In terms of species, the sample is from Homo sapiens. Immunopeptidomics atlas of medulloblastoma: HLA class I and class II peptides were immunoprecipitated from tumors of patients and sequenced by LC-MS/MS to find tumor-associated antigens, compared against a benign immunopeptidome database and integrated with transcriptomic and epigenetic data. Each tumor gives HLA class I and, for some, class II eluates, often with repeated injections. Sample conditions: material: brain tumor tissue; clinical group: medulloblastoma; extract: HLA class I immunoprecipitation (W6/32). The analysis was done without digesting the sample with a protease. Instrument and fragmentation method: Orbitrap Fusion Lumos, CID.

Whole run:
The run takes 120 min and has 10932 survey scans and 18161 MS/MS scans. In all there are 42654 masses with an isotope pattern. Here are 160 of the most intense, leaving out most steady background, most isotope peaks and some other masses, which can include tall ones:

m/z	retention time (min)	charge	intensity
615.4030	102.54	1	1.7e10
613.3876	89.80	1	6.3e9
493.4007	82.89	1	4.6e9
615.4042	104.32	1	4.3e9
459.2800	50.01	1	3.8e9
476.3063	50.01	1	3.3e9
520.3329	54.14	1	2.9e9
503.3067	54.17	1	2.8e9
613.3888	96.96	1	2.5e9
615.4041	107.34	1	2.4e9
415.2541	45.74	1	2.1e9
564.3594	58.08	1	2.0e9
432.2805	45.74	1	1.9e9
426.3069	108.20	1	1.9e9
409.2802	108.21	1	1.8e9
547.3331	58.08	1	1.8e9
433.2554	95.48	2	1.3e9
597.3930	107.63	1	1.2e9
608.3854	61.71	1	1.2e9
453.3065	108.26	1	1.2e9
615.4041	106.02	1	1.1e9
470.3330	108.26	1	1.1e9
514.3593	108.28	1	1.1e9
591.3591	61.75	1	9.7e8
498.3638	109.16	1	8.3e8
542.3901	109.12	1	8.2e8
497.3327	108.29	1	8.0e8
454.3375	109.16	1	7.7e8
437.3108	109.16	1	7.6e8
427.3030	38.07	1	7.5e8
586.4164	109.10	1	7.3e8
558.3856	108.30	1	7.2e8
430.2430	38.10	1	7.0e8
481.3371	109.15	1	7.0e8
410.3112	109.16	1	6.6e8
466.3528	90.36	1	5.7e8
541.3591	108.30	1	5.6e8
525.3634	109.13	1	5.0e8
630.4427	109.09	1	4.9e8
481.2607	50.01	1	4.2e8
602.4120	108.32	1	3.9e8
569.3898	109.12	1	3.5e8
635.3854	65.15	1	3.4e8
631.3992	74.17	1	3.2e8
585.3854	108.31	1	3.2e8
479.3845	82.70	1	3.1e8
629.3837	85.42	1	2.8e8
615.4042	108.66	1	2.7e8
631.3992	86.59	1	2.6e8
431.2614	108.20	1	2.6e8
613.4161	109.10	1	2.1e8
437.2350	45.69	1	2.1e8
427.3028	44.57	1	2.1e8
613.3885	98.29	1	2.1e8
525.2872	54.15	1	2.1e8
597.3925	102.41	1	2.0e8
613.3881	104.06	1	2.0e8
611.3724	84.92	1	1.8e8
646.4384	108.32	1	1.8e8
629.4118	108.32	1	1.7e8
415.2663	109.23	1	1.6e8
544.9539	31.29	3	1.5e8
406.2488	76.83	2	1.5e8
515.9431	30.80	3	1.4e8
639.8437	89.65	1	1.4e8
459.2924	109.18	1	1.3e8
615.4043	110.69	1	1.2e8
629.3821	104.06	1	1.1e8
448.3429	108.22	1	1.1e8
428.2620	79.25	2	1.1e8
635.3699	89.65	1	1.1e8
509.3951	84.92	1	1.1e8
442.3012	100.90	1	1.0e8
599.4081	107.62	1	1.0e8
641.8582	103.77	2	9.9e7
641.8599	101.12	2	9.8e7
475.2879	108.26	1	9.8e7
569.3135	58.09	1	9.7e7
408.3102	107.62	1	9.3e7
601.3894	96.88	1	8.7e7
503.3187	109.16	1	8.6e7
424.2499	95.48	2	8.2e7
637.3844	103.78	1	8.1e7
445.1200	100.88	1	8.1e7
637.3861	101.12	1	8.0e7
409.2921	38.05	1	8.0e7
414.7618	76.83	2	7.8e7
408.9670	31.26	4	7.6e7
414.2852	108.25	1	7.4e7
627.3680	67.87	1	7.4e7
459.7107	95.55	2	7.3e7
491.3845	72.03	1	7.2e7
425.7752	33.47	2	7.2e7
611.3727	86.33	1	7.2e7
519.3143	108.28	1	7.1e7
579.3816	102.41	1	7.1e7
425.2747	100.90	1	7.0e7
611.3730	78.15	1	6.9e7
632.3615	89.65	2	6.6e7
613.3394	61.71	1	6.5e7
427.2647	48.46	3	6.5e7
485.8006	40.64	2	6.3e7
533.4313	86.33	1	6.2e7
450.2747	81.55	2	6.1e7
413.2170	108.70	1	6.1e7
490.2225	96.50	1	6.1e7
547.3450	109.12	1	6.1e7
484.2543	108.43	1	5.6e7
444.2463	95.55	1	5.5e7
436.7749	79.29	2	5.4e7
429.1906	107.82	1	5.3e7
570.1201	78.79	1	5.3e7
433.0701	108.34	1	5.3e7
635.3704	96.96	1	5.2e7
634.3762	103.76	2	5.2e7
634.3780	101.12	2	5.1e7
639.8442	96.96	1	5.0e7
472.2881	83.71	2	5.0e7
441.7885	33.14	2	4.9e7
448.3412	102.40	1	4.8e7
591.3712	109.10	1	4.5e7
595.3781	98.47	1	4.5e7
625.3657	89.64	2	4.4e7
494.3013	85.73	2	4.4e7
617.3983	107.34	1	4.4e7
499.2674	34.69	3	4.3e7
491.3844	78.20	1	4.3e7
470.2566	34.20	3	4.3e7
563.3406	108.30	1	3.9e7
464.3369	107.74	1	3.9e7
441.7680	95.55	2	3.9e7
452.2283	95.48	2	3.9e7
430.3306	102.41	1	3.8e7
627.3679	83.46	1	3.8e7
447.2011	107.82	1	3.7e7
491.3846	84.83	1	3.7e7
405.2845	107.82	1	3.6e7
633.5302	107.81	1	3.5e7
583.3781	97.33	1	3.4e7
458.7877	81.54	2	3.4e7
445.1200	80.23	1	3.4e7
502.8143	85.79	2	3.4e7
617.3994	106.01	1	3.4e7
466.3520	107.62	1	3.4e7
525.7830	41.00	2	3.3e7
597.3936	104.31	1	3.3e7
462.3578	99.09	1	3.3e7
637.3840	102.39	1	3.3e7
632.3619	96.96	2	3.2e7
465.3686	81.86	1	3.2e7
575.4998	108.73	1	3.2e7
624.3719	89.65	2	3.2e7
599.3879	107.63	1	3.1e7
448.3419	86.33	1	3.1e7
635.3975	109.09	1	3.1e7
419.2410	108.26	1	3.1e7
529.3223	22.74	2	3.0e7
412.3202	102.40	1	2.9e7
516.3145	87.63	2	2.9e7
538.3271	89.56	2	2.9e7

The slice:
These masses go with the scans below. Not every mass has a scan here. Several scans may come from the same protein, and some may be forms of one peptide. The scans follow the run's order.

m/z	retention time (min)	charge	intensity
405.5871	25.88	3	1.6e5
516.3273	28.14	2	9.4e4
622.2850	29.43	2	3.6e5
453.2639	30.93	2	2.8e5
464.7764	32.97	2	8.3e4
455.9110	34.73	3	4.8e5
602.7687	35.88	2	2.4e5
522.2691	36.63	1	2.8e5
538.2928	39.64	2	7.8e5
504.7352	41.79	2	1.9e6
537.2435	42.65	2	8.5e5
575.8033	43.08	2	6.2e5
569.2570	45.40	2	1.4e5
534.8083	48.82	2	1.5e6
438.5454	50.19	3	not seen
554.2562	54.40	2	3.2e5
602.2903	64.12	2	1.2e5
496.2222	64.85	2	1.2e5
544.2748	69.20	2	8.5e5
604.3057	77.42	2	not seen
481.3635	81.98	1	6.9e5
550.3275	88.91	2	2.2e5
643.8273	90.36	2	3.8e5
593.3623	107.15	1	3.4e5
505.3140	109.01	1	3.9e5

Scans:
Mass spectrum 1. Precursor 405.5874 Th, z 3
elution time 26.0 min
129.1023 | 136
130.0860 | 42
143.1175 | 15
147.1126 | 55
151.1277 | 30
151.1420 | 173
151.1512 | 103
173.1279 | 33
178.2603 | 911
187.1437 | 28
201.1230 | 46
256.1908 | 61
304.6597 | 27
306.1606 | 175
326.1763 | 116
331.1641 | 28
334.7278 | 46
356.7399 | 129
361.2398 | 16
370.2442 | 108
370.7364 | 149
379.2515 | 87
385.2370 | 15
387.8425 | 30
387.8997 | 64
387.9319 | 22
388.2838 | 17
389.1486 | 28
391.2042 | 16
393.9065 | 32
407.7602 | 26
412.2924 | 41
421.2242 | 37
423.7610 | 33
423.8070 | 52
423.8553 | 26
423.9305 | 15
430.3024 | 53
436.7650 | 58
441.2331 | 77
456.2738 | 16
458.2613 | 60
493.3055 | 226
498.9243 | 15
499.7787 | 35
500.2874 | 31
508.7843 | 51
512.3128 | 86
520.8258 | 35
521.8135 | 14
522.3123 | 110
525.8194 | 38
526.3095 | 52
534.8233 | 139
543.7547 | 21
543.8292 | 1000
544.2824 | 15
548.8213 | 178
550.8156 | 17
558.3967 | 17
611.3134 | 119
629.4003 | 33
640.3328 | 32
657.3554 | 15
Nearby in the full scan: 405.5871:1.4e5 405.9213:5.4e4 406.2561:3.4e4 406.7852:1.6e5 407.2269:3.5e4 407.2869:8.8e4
Identified fragments:
147.1126 y1+
430.3024 y4+
558.3967 y5+
379.2515 y7++
436.7650 y8++
493.3055 y9++
543.8292 y10++
458.2613 b4+
657.3554 b6+
534.8233 b10++
129.1023 y1-H2O+
130.0860 y1-NH3+
412.2924 y4-H2O+
370.7364 y7-NH3++
441.2331 b4-NH3+
640.3328 b6-NH3+
525.8194 b10-H2O++
526.3095 b10-NH3++
370.2442 int AKAV
Best candidate: KTLDQAKAVLK (0.99)

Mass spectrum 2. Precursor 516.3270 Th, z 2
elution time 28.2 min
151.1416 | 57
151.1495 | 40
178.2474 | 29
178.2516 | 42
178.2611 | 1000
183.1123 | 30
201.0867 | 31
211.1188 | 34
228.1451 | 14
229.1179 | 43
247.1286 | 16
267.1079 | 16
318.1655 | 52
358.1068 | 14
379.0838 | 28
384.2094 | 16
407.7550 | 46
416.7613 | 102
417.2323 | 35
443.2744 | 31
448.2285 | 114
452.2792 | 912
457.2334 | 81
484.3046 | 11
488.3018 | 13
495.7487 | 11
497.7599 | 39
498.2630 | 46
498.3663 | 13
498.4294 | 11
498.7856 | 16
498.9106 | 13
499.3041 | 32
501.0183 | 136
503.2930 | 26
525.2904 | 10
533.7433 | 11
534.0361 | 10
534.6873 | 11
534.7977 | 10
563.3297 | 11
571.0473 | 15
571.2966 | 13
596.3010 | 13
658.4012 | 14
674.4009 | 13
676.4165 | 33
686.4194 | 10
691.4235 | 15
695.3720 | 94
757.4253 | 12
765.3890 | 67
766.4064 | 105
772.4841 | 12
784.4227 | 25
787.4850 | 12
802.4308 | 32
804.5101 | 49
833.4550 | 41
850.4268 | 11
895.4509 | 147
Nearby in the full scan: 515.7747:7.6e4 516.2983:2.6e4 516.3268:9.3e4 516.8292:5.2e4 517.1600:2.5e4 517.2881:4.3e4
Identified fragments:
691.4235 y6+
804.5101 y7+
228.1451 b2+
488.3018 b4+
658.4012 b6+
407.7550 b7++
443.2744 b8++
674.4009 y6-NH3+
787.4850 y7-NH3+
211.1188 b2-NH3+
Best candidate: ARLFGIRAK (0.90)
Likely co-fragmented peptide: EVKEQVAEV [z=2] - b2+ 229.1179, y2+ 247.1286, y3+ 318.1655, y4+ 417.2323, b7+ 784.4227, y7+ 802.4308

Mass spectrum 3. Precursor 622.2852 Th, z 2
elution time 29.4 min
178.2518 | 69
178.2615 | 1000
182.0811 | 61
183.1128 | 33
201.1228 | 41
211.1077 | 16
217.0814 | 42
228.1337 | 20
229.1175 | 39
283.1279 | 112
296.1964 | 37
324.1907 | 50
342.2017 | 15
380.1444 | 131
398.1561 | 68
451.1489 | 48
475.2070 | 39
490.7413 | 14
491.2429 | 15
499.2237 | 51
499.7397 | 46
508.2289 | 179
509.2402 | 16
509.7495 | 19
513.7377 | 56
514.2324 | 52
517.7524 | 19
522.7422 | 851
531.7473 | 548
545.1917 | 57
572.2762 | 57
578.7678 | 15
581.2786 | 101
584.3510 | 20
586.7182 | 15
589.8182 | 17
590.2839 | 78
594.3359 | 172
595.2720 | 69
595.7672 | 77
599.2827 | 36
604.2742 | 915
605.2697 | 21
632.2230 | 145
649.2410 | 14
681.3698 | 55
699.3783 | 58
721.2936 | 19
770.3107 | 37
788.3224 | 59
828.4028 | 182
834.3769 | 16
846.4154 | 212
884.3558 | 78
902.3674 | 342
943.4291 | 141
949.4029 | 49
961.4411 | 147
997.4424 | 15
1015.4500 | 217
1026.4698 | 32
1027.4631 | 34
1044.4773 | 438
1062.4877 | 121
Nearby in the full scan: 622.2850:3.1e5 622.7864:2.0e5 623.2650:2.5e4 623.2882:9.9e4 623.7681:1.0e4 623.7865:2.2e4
Identified fragments:
182.0811 y1+
283.1279 y2+
398.1561 y3+
545.1917 y4+
632.2230 y5+
788.3224 y6+
902.3674 y7+
1015.4500 y8+
508.2289 y8++
229.1175 b2+
342.2017 b3+
699.3783 b6+
846.4154 b7+
961.4411 b8+
1062.4877 b9+
531.7473 b9++
380.1444 y3-H2O+
770.3107 y6-H2O+
884.3558 y7-H2O+
997.4424 y8-H2O+
499.2237 y8-H2O++
211.1077 b2-H2O+
324.1907 b3-H2O+
594.3359 b5-H2O+
681.3698 b6-H2O+
828.4028 b7-H2O+
943.4291 b8-H2O+
1044.4773 b9-H2O+
522.7422 b9-H2O++
201.1228 a2+
590.2839 precursor-CH4SO++
217.0814 int DT
228.1337 int IN
451.1489 int SM[Oxidation]DT
Best candidate: EVINRSM[Oxidation]DTY (0.99)

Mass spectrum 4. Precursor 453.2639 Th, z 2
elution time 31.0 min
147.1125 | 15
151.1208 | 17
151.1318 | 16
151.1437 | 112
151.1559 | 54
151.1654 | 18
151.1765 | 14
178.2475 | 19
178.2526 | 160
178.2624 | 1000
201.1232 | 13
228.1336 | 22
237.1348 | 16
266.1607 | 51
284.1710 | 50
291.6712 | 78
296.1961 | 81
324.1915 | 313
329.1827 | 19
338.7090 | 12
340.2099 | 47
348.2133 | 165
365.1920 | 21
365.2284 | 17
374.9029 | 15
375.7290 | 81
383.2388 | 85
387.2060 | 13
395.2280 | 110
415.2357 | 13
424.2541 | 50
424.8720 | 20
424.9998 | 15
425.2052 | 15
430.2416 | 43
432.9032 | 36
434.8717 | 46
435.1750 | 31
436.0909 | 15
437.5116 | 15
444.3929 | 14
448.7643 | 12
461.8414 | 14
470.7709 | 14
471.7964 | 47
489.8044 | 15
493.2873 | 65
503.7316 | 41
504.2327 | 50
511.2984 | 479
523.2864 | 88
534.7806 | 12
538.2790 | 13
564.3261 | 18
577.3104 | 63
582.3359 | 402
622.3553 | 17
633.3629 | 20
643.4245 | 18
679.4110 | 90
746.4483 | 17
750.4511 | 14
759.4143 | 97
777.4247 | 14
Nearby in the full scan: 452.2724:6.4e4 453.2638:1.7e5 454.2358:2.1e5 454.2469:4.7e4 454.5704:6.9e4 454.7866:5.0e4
Identified fragments:
147.1125 y1+
284.1710 y2+
383.2388 y3+
511.2984 y5+
582.3359 y6+
291.6712 y6++
348.2133 y7++
324.1915 b3+
395.2280 b4+
523.2864 b6+
622.3553 b7+
759.4143 b8+
266.1607 y2-H2O+
365.2284 y3-H2O+
296.1961 a3+
228.1336 int GAV
237.1348 int VH
365.1920 int GAVH
Best candidate: [Gln->pyro-Glu]-QVIAGAVHK (0.99)

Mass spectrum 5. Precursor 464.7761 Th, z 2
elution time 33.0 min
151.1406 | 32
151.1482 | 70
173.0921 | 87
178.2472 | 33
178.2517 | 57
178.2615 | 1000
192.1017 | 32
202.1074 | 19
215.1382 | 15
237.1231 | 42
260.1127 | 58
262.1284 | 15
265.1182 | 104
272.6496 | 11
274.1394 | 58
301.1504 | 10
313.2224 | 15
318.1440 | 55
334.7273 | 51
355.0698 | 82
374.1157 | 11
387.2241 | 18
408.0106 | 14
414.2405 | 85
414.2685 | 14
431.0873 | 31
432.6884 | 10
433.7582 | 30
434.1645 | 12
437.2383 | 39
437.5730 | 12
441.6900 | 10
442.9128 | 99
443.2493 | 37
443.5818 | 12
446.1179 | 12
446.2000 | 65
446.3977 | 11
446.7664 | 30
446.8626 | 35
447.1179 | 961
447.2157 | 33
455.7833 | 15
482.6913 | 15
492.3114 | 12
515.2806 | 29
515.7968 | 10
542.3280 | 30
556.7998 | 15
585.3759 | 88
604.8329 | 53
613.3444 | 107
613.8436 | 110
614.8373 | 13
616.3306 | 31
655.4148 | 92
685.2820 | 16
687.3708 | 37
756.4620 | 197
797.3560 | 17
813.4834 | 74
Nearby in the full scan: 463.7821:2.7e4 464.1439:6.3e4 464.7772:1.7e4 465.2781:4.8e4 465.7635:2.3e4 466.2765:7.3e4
Identified fragments:
173.0921 y2+
274.1394 y3+
387.2241 y4+
515.2806 y5+
616.3306 y6+
687.3708 y7+
313.2224 b3+
414.2685 b4+
542.3280 b5+
655.4148 b6+
756.4620 b7+
813.4834 b8+
Best candidate: KLATQLTGP (0.99)

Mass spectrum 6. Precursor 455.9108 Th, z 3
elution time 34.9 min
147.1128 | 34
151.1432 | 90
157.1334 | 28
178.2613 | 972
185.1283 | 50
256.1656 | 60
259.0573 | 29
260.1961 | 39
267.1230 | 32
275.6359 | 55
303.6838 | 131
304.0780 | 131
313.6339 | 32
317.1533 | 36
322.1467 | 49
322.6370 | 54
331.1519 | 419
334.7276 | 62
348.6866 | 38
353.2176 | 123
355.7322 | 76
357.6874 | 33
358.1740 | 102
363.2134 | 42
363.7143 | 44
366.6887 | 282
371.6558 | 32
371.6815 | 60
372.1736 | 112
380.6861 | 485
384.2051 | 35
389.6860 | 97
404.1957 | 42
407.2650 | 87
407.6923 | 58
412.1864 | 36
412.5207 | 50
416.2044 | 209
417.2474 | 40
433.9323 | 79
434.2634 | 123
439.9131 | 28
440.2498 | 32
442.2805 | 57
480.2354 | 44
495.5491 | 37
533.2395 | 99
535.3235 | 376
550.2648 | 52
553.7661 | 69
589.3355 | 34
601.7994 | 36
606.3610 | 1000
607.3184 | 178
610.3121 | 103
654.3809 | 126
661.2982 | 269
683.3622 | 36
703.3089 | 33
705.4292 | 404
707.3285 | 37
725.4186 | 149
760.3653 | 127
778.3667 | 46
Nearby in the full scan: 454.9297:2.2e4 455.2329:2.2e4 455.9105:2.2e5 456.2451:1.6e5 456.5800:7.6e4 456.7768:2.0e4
Identified fragments:
147.1128 y1+
260.1961 y2+
407.2650 y3+
535.3235 y4+
606.3610 y5+
303.6838 y5++
705.4292 y6+
353.2176 y6++
417.2474 y7++
404.1957 b3+
533.2395 b4+
267.1230 b4++
661.2982 b5+
331.1519 b5++
760.3653 b6+
380.6861 b6++
416.2044 b7++
480.2354 b8++
553.7661 b9++
610.3121 b10++
589.3355 y5-NH3+
322.1467 b5-H2O++
322.6370 b5-NH3++
371.6815 b6-H2O++
372.1736 b6-NH3++
407.6923 b7-NH3++
601.7994 b10-NH3++
683.3622 precursor++
Best candidate: KQM[Oxidation]EQVAQFLK (0.99)

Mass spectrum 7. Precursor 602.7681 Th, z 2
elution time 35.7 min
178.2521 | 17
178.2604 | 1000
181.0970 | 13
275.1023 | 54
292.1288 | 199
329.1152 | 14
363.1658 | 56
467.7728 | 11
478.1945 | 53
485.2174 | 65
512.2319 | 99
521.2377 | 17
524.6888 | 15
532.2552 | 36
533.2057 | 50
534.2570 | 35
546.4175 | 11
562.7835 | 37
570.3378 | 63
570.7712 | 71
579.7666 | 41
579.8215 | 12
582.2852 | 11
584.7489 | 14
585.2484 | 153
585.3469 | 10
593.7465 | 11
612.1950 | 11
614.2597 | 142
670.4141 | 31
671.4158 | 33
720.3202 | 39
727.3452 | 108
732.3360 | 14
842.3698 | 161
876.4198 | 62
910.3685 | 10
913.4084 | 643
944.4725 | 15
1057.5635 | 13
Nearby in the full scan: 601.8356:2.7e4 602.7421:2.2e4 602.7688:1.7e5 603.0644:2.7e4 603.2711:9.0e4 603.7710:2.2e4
Identified fragments:
329.1152 y2+
485.2174 y3+
614.2597 y4+
727.3452 y5+
842.3698 y6+
913.4084 y7+
521.2377 y8++
292.1288 b2+
363.1658 b3+
478.1945 b4+
720.3202 b6+
876.4198 b7+
512.2319 b8++
275.1023 b2-NH3+
570.7712 precursor-CH4SO++
Best candidate: YQADIERM[Oxidation]Y (0.99)

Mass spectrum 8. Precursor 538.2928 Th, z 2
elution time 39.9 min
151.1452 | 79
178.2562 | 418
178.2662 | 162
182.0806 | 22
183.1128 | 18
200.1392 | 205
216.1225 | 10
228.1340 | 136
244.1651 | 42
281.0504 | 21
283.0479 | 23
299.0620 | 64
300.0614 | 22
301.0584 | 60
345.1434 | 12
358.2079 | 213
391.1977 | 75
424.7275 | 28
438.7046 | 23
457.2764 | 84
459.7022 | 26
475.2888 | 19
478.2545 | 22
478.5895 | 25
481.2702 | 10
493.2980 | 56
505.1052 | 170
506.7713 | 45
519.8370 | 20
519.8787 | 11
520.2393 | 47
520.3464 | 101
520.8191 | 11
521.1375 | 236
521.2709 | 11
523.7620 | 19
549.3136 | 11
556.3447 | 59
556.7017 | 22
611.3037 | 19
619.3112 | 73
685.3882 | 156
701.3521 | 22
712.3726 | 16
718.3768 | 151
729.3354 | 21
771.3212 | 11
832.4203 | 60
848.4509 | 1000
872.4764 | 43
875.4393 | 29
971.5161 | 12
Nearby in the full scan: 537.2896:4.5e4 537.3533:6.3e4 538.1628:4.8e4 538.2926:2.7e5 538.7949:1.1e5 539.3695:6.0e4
Identified fragments:
244.1651 y2+
358.2079 y3+
457.2764 y4+
556.3447 y5+
685.3882 y6+
848.4509 y7+
424.7275 y7++
481.2702 y8++
228.1340 b2+
391.1977 b3+
520.2393 b4+
619.3112 b5+
718.3768 b6+
832.4203 b7+
701.3521 b6-NH3+
200.1392 a2+
Best candidate: NIYEVVNPK (0.99)

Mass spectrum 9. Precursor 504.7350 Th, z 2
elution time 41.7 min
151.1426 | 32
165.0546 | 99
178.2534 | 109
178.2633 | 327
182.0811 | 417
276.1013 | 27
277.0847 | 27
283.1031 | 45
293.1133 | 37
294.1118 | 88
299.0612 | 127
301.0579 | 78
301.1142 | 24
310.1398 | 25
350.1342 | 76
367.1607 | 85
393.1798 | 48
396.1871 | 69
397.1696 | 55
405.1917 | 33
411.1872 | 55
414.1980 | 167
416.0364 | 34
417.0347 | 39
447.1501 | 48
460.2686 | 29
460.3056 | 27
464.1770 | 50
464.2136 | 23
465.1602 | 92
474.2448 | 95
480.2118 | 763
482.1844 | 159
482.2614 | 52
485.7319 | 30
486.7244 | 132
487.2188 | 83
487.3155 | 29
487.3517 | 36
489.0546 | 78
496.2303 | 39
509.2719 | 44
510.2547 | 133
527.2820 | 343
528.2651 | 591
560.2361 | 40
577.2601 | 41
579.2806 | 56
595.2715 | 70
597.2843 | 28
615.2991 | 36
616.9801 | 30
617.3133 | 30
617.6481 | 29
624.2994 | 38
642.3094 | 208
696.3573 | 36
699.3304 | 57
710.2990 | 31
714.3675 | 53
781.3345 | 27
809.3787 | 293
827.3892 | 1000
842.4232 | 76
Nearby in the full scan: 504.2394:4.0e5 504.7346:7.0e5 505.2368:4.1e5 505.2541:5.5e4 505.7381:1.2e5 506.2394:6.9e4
Identified fragments:
182.0811 y1+
310.1398 y2+
367.1607 y3+
482.1844 y4+
595.2715 y5+
710.2990 y6+
781.3345 y7+
414.1980 b4+
527.2820 b5+
642.3094 b6+
699.3304 b7+
827.3892 b8+
293.1133 y2-NH3+
350.1342 y3-NH3+
464.1770 y4-H2O+
465.1602 y4-NH3+
577.2601 y5-H2O+
396.1871 b4-H2O+
397.1696 b4-NH3+
509.2719 b5-H2O+
510.2547 b5-NH3+
624.2994 b6-H2O+
809.3787 b8-H2O+
301.1142 int DGQ
Best candidate: QVADIDGQY (0.99)
Likely co-fragmented peptide: EIADVSVQM[Oxidation] [z=2] - y2+ 294.1118, y3+ 393.1798, y4+ 480.2118, b5+ 528.2651, y5+ 579.2806, b6+ 615.2991, b7+ 714.3675, b8+ 842.4232

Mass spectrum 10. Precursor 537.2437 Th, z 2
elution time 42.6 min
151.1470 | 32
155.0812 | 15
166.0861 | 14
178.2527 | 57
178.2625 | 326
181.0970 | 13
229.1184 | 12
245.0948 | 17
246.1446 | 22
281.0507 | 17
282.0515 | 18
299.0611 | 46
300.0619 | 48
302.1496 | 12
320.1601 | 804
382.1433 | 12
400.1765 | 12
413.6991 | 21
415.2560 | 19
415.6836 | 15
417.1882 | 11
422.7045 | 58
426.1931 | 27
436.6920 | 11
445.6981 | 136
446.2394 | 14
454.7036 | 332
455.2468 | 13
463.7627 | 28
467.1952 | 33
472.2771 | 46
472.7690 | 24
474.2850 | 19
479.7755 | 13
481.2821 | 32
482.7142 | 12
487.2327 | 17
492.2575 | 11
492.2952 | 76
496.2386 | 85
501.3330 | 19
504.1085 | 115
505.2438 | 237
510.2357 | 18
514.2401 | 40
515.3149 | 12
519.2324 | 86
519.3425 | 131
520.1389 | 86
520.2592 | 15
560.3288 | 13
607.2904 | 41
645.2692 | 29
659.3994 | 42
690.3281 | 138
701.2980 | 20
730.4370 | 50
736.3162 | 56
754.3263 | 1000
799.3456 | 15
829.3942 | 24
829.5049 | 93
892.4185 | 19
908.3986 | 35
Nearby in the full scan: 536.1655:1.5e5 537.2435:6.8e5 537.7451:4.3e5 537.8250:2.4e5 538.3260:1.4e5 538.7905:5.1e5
Identified fragments: no ion series assigned
Best candidate: unknown
Several fragments fit a peptide of similar m/z: KRFQVAVNL [z=2] - y2+ 246.1446, y5+ 515.3149, b4+ 560.3288, b5+ 659.3994, b6+ 730.4370, b7+ 829.5049

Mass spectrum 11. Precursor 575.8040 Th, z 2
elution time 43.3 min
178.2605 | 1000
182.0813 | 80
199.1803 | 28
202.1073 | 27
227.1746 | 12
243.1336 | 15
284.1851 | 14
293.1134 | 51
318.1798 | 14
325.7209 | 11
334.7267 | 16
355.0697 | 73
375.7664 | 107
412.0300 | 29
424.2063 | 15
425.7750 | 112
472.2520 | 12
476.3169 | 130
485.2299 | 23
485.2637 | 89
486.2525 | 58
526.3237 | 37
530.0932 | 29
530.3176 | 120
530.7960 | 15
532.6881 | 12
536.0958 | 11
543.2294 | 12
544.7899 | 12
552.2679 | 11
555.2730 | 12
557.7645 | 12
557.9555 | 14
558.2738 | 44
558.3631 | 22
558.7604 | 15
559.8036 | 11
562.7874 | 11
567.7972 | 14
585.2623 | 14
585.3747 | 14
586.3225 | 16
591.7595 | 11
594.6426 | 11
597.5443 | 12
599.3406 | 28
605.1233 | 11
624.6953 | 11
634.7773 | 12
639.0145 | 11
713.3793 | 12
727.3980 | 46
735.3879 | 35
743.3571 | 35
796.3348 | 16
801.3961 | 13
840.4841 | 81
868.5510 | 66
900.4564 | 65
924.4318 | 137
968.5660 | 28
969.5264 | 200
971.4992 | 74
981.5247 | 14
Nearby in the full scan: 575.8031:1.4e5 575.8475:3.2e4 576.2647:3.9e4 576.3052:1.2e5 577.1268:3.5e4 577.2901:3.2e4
Identified fragments:
182.0813 y1+
424.2063 y3+
552.2679 y4+
796.3348 y6+
924.4318 y7+
227.1746 b2+
599.3406 b5+
727.3980 b6+
840.4841 b7+
969.5264 b8+
485.2637 b8++
293.1134 y2-H2O+
199.1803 a2+
486.2525 int IKED
Best candidate: LIKEDQLEY (0.99)

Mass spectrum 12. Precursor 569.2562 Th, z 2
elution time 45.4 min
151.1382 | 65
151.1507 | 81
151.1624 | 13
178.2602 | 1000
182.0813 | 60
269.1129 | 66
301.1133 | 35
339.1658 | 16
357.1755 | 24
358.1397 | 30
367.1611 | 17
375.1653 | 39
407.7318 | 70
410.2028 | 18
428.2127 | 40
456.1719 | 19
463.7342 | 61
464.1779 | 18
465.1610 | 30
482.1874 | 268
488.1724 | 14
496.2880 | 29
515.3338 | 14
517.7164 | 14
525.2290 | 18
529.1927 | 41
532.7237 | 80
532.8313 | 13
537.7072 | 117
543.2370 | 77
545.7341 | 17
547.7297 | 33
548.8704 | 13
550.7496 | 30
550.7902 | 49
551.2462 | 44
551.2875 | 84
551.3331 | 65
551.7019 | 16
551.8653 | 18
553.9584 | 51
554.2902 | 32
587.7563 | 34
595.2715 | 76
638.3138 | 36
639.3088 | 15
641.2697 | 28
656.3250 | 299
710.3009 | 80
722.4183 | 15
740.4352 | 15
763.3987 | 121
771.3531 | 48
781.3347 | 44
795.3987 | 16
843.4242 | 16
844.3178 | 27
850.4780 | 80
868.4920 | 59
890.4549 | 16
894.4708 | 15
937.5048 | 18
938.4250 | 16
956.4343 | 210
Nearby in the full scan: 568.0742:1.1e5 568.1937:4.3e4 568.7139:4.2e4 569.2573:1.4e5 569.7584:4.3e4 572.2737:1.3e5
Against scan 9, this peptide measures about 129.04 Da heavier. The peaks in common include that scan's y1+, y3+, y4+, y5+, y6+ and y7+. Shifted by that mass: scan 9's b4+ to 543.2370 (b5+ here), b5+ to 656.3250 (b6+ here), b6+ to 771.3531 (b7+ here), b8+ to 956.4343 (b9+ here).
Identified fragments:
182.0813 y1+
367.1611 y3+
482.1874 y4+
595.2715 y5+
710.3009 y6+
781.3347 y7+
357.1755 b3+
428.2127 b4+
543.2370 b5+
656.3250 b6+
771.3531 b7+
956.4343 b9+
464.1779 y4-H2O+
465.1610 y4-NH3+
339.1658 b3-H2O+
410.2028 b4-H2O+
525.2290 b5-H2O+
638.3138 b6-H2O+
938.4250 b9-H2O+
301.1133 int DGQ
Best candidate: EQVADIDGQY (0.99)

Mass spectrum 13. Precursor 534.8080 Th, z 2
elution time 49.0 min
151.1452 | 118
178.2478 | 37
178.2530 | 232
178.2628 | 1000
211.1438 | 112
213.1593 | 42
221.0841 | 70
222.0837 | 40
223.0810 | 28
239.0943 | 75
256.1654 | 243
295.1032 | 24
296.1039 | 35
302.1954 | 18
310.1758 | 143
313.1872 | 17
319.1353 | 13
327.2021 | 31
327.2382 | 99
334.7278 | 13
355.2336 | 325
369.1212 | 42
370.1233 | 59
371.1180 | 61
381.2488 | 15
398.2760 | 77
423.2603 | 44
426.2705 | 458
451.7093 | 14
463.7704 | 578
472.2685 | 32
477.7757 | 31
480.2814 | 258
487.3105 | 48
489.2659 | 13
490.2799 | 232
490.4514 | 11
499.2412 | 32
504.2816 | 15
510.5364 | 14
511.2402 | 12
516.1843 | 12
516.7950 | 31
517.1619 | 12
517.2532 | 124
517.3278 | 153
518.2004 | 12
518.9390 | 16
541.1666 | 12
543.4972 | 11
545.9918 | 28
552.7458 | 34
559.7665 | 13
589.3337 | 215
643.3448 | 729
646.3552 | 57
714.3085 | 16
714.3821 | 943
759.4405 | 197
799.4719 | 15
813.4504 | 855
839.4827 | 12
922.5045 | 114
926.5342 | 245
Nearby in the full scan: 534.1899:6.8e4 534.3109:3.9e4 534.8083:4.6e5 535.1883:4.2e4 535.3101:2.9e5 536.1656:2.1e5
Identified fragments:
310.1758 y2+
423.2603 y3+
480.2814 y4+
643.3448 y5+
714.3821 y6+
813.4504 y7+
926.5342 y8+
463.7704 y8++
256.1654 b3+
355.2336 b4+
426.2705 b5+
589.3337 b6+
646.3552 b7+
759.4405 b8+
922.5045 b9+
327.2382 a4+
398.2760 a5+
213.1593 int IV
Best candidate: AAIVAYGLYK (0.99)

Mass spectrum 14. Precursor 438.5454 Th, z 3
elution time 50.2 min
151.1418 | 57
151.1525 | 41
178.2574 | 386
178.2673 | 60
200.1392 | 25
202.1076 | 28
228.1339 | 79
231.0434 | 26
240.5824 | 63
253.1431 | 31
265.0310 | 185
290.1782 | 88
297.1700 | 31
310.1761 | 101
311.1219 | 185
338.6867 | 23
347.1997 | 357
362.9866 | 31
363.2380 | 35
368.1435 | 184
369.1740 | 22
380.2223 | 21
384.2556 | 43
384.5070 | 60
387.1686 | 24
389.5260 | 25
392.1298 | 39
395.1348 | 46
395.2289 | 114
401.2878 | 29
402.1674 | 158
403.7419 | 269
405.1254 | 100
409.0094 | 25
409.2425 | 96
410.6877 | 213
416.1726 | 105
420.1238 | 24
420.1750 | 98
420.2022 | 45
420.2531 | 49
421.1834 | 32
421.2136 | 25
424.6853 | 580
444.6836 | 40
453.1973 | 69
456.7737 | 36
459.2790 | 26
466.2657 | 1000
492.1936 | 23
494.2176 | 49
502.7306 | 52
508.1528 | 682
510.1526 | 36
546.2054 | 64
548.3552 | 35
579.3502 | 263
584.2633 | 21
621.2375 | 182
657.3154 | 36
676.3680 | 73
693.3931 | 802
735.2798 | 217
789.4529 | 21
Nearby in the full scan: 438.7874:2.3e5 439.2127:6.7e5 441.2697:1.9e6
Identified fragments:
401.2878 y3+
693.3931 y5+
347.1997 y5++
403.7419 y6++
508.1528 b4+
621.2375 b5+
676.3680 y5-NH3+
338.6867 y5-NH3++
789.4529 y6-NH3+
395.2289 y6-NH3++
657.3154 precursor++
Best candidate: M[Oxidation]DMNIYELIR (0.35) / MDM[Oxidation]NIYELIR (0.20)
The site of the modification is ambiguous.

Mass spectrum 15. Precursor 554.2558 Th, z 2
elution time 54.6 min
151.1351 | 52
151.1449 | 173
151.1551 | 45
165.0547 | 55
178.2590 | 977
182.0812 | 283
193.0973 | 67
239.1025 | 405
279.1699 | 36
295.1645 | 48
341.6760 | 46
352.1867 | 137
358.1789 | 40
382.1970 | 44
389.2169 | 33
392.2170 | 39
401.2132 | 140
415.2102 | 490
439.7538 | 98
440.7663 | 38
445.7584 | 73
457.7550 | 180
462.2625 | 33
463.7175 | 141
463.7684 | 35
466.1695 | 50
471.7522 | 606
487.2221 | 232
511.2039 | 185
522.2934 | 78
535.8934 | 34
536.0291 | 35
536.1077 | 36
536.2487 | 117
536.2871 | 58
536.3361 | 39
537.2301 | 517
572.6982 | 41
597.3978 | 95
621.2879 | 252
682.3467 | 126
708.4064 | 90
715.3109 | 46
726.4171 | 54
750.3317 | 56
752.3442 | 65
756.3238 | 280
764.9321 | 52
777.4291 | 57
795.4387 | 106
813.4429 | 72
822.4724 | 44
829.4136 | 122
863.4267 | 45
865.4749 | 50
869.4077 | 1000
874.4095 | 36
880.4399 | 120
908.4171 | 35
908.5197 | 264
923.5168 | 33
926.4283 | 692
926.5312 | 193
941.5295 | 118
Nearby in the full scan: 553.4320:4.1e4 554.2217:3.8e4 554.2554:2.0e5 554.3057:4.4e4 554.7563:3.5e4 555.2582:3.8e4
Identified fragments:
182.0812 y1+
239.1025 y2+
352.1867 y3+
621.2879 y6+
750.3317 y7+
358.1789 b3+
487.2221 b4+
756.3238 b7+
869.4077 b8+
926.4283 b9+
908.4171 b9-H2O+
Best candidate: M[Oxidation]PIEPGDIGY (0.99)

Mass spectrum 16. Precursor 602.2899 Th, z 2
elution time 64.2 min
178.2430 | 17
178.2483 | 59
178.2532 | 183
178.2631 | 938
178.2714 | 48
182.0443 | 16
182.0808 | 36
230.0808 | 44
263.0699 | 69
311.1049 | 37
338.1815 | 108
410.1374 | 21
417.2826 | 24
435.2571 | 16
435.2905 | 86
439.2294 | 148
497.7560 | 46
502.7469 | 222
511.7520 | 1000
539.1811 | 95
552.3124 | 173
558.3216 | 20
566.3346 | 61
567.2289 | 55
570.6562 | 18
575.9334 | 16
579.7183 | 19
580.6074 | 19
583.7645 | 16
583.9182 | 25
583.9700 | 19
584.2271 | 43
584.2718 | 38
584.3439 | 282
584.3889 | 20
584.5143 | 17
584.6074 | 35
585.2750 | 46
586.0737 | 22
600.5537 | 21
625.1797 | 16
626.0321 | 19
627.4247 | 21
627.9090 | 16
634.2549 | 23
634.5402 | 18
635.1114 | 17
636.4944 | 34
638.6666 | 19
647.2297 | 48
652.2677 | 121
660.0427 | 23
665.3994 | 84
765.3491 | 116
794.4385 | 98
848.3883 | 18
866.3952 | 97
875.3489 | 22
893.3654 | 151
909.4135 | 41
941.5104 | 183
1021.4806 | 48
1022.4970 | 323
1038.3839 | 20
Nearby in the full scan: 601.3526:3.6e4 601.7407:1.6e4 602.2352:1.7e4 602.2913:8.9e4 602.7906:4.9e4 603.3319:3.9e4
Identified fragments:
182.0808 y1+
338.1815 y2+
439.2294 y3+
552.3124 y4+
665.3994 y5+
794.4385 y6+
941.5104 y7+
263.0699 b2+
410.1374 b3+
539.1811 b4+
652.2677 b5+
765.3491 b6+
866.3952 b7+
1022.4970 b8+
511.7520 b8++
634.2549 b5-H2O+
848.3883 b7-H2O+
502.7469 b8-H2O++
Best candidate: DM[Oxidation]FEILTRY (0.99)

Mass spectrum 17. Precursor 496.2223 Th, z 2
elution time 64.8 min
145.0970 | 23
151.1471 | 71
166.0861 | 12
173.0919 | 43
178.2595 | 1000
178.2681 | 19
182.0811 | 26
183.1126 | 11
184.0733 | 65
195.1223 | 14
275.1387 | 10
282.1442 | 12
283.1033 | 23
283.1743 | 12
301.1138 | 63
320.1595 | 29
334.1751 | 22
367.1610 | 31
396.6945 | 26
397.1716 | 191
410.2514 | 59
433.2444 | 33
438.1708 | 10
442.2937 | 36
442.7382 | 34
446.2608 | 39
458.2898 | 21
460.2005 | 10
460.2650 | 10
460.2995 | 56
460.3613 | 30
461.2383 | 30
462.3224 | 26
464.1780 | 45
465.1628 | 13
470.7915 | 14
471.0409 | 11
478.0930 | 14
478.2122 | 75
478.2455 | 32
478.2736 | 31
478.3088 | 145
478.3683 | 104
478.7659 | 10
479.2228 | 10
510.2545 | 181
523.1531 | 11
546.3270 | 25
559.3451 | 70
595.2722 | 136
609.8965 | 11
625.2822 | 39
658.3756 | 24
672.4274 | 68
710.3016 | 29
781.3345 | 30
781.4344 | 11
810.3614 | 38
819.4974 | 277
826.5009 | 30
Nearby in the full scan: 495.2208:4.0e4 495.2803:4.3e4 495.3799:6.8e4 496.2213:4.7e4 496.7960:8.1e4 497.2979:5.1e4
Against scan 9, this peptide measures about 17.03 Da lighter. The peaks in common include that scan's y1+, y3+, y5+, y6+ and y7+. Shifted by that mass: scan 9's b4+ to 397.1716, b5+ to 510.2545, b6+ to 625.2822, b8+ to 810.3614.
Identified fragments:
182.0811 y1+
367.1610 y3+
595.2722 y5+
710.3016 y6+
781.3345 y7+
282.1442 b3+
397.1716 b4+
510.2545 b5+
625.2822 b6+
810.3614 b8+
464.1780 y4-H2O+
465.1628 y4-NH3+
183.1126 a2+
301.1138 int DGQ
Best candidate: [Gln->pyro-Glu]-QVADIDGQY (0.99)
Likely co-fragmented peptide: TAFLLDALK [z=2] - b2+ 173.0919, b3+ 320.1595, b4+ 433.2444, y4+ 446.2608, b5+ 546.3270, y5+ 559.3451, y6+ 672.4274, y7+ 819.4974

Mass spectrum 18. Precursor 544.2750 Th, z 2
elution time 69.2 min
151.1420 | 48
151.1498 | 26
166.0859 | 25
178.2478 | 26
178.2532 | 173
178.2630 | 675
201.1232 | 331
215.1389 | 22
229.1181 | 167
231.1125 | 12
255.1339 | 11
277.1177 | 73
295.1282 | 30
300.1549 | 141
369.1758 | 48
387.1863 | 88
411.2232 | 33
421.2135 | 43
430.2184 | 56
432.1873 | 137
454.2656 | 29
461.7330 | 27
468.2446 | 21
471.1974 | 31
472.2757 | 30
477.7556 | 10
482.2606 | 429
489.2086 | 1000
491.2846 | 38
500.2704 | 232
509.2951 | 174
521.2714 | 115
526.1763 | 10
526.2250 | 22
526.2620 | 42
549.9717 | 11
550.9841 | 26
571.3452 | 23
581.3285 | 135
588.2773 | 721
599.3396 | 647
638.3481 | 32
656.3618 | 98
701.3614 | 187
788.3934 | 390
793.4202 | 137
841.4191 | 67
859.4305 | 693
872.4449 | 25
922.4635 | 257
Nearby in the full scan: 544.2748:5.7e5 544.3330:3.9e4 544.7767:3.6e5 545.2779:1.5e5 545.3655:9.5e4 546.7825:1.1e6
Identified fragments:
166.0859 y1+
295.1282 y2+
432.1873 y3+
489.2086 y4+
588.2773 y5+
701.3614 y6+
788.3934 y7+
859.4305 y8+
430.2184 y8++
229.1181 b2+
300.1549 b3+
387.1863 b4+
500.2704 b5+
599.3396 b6+
656.3618 b7+
793.4202 b8+
922.4635 b9+
461.7330 b9++
277.1177 y2-H2O+
471.1974 y4-H2O+
841.4191 y8-H2O+
421.2135 y8-H2O++
477.7556 y9-H2O++
369.1758 b4-H2O+
482.2606 b5-H2O+
581.3285 b6-H2O+
638.3481 b7-H2O+
201.1232 a2+
472.2757 a5+
571.3452 a6+
Best candidate: DIASLVGHEF (0.99)

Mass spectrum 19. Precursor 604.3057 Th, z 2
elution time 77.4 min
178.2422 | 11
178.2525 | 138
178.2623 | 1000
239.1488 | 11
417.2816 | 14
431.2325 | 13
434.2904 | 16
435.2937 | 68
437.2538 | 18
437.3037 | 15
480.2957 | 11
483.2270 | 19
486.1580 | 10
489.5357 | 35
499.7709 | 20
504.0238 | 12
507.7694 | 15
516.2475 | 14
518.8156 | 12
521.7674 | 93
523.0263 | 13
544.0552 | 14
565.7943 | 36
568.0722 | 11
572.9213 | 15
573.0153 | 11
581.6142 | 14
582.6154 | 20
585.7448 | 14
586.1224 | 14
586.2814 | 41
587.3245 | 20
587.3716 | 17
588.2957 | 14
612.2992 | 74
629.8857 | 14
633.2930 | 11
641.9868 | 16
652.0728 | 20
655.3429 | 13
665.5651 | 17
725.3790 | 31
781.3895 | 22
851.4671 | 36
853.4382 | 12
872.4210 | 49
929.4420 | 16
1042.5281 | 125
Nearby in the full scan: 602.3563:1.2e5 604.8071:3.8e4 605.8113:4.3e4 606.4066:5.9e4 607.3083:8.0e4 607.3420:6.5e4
Identified fragments:
483.2270 y4+
781.3895 y7+
612.2992 b6+
725.3790 b7+
872.4210 b8+
929.4420 b9+
1042.5281 b10+
Best candidate: ELPSGQLM[Oxidation]GLF (0.90)

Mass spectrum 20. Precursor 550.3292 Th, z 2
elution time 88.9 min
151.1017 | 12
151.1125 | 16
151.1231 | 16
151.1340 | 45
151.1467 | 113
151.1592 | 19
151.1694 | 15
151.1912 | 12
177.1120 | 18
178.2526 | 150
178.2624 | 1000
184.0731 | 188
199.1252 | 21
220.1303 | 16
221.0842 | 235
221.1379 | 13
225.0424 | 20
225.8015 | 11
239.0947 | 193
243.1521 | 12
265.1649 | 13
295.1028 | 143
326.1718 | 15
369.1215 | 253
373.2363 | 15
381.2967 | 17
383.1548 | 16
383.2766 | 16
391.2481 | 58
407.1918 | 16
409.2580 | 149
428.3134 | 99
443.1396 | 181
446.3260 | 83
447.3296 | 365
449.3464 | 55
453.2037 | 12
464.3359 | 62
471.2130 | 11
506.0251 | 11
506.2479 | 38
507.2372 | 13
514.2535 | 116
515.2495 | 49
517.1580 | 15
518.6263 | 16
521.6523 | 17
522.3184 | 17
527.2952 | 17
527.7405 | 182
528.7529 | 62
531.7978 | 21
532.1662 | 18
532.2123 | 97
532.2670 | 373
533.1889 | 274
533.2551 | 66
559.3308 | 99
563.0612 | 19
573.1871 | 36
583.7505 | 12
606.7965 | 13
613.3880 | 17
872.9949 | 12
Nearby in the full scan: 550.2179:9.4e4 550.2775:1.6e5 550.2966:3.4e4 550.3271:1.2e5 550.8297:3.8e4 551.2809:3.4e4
Identified fragments: no ion series assigned
Best candidate: unidentified

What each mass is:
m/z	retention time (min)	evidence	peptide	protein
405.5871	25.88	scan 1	KTLDQAKAVLK	NAT10
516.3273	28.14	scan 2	ARLFGIRAK	RPL13
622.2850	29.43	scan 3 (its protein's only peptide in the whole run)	EVINRSM[Oxidation]DTY	CAMLG (rests on one peptide)
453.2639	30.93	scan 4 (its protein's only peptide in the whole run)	[Gln->pyro-Glu]-QVIAGAVHK	MOAP1 (rests on one peptide)
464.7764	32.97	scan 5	KLATQLTGP	RPL13
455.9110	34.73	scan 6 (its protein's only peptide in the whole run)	KQM[Oxidation]EQVAQFLK	TAGLN (rests on one peptide)
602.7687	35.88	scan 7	YQADIERM[Oxidation]Y	ACSL3
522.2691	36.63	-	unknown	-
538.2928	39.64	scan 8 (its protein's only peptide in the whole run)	NIYEVVNPK	CPNE5 (rests on one peptide)
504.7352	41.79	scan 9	QVADIDGQY	CTNNB1
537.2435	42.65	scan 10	unknown	-
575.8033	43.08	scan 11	LIKEDQLEY	DOCK9 (or a close relative)
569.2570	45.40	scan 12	EQVADIDGQY	CTNNB1
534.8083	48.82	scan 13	AAIVAYGLYK	HIGD1A
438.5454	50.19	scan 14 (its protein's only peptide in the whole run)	M[Oxidation]DMNIYELIR (only a guess)	MOK, if the peptide is right (rests on one peptide)
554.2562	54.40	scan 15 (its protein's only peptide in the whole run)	M[Oxidation]PIEPGDIGY	C6orf89 (rests on one peptide)
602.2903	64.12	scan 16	DM[Oxidation]FEILTRY	MTM1
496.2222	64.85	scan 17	[Gln->pyro-Glu]-QVADIDGQY	CTNNB1
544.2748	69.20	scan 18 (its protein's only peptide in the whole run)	DIASLVGHEF	RILPL1 (rests on one peptide)
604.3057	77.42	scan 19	ELPSGQLM[Oxidation]GLF	NAT10
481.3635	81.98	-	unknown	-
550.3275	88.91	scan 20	unknown	-
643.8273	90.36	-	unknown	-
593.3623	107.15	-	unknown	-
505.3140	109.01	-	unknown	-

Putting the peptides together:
- Scans 1 and 19: 2 peptides of RNA cytidine acetyltransferase (NAT10, Q9H0A0). These scans cover residues 256-266 and 885-895 of its 1025 residues.
- Scans 2 and 5: 2 peptides of Large ribosomal subunit protein eL13 (RPL13, P26373). These scans cover residues 145-153 and 189-197 of its 211 residues.
- Scans 9, 12 and 17: 2 peptides of Catenin beta-1 (CTNNB1, P35222). These scans cover residues 77-86 of its 781 residues.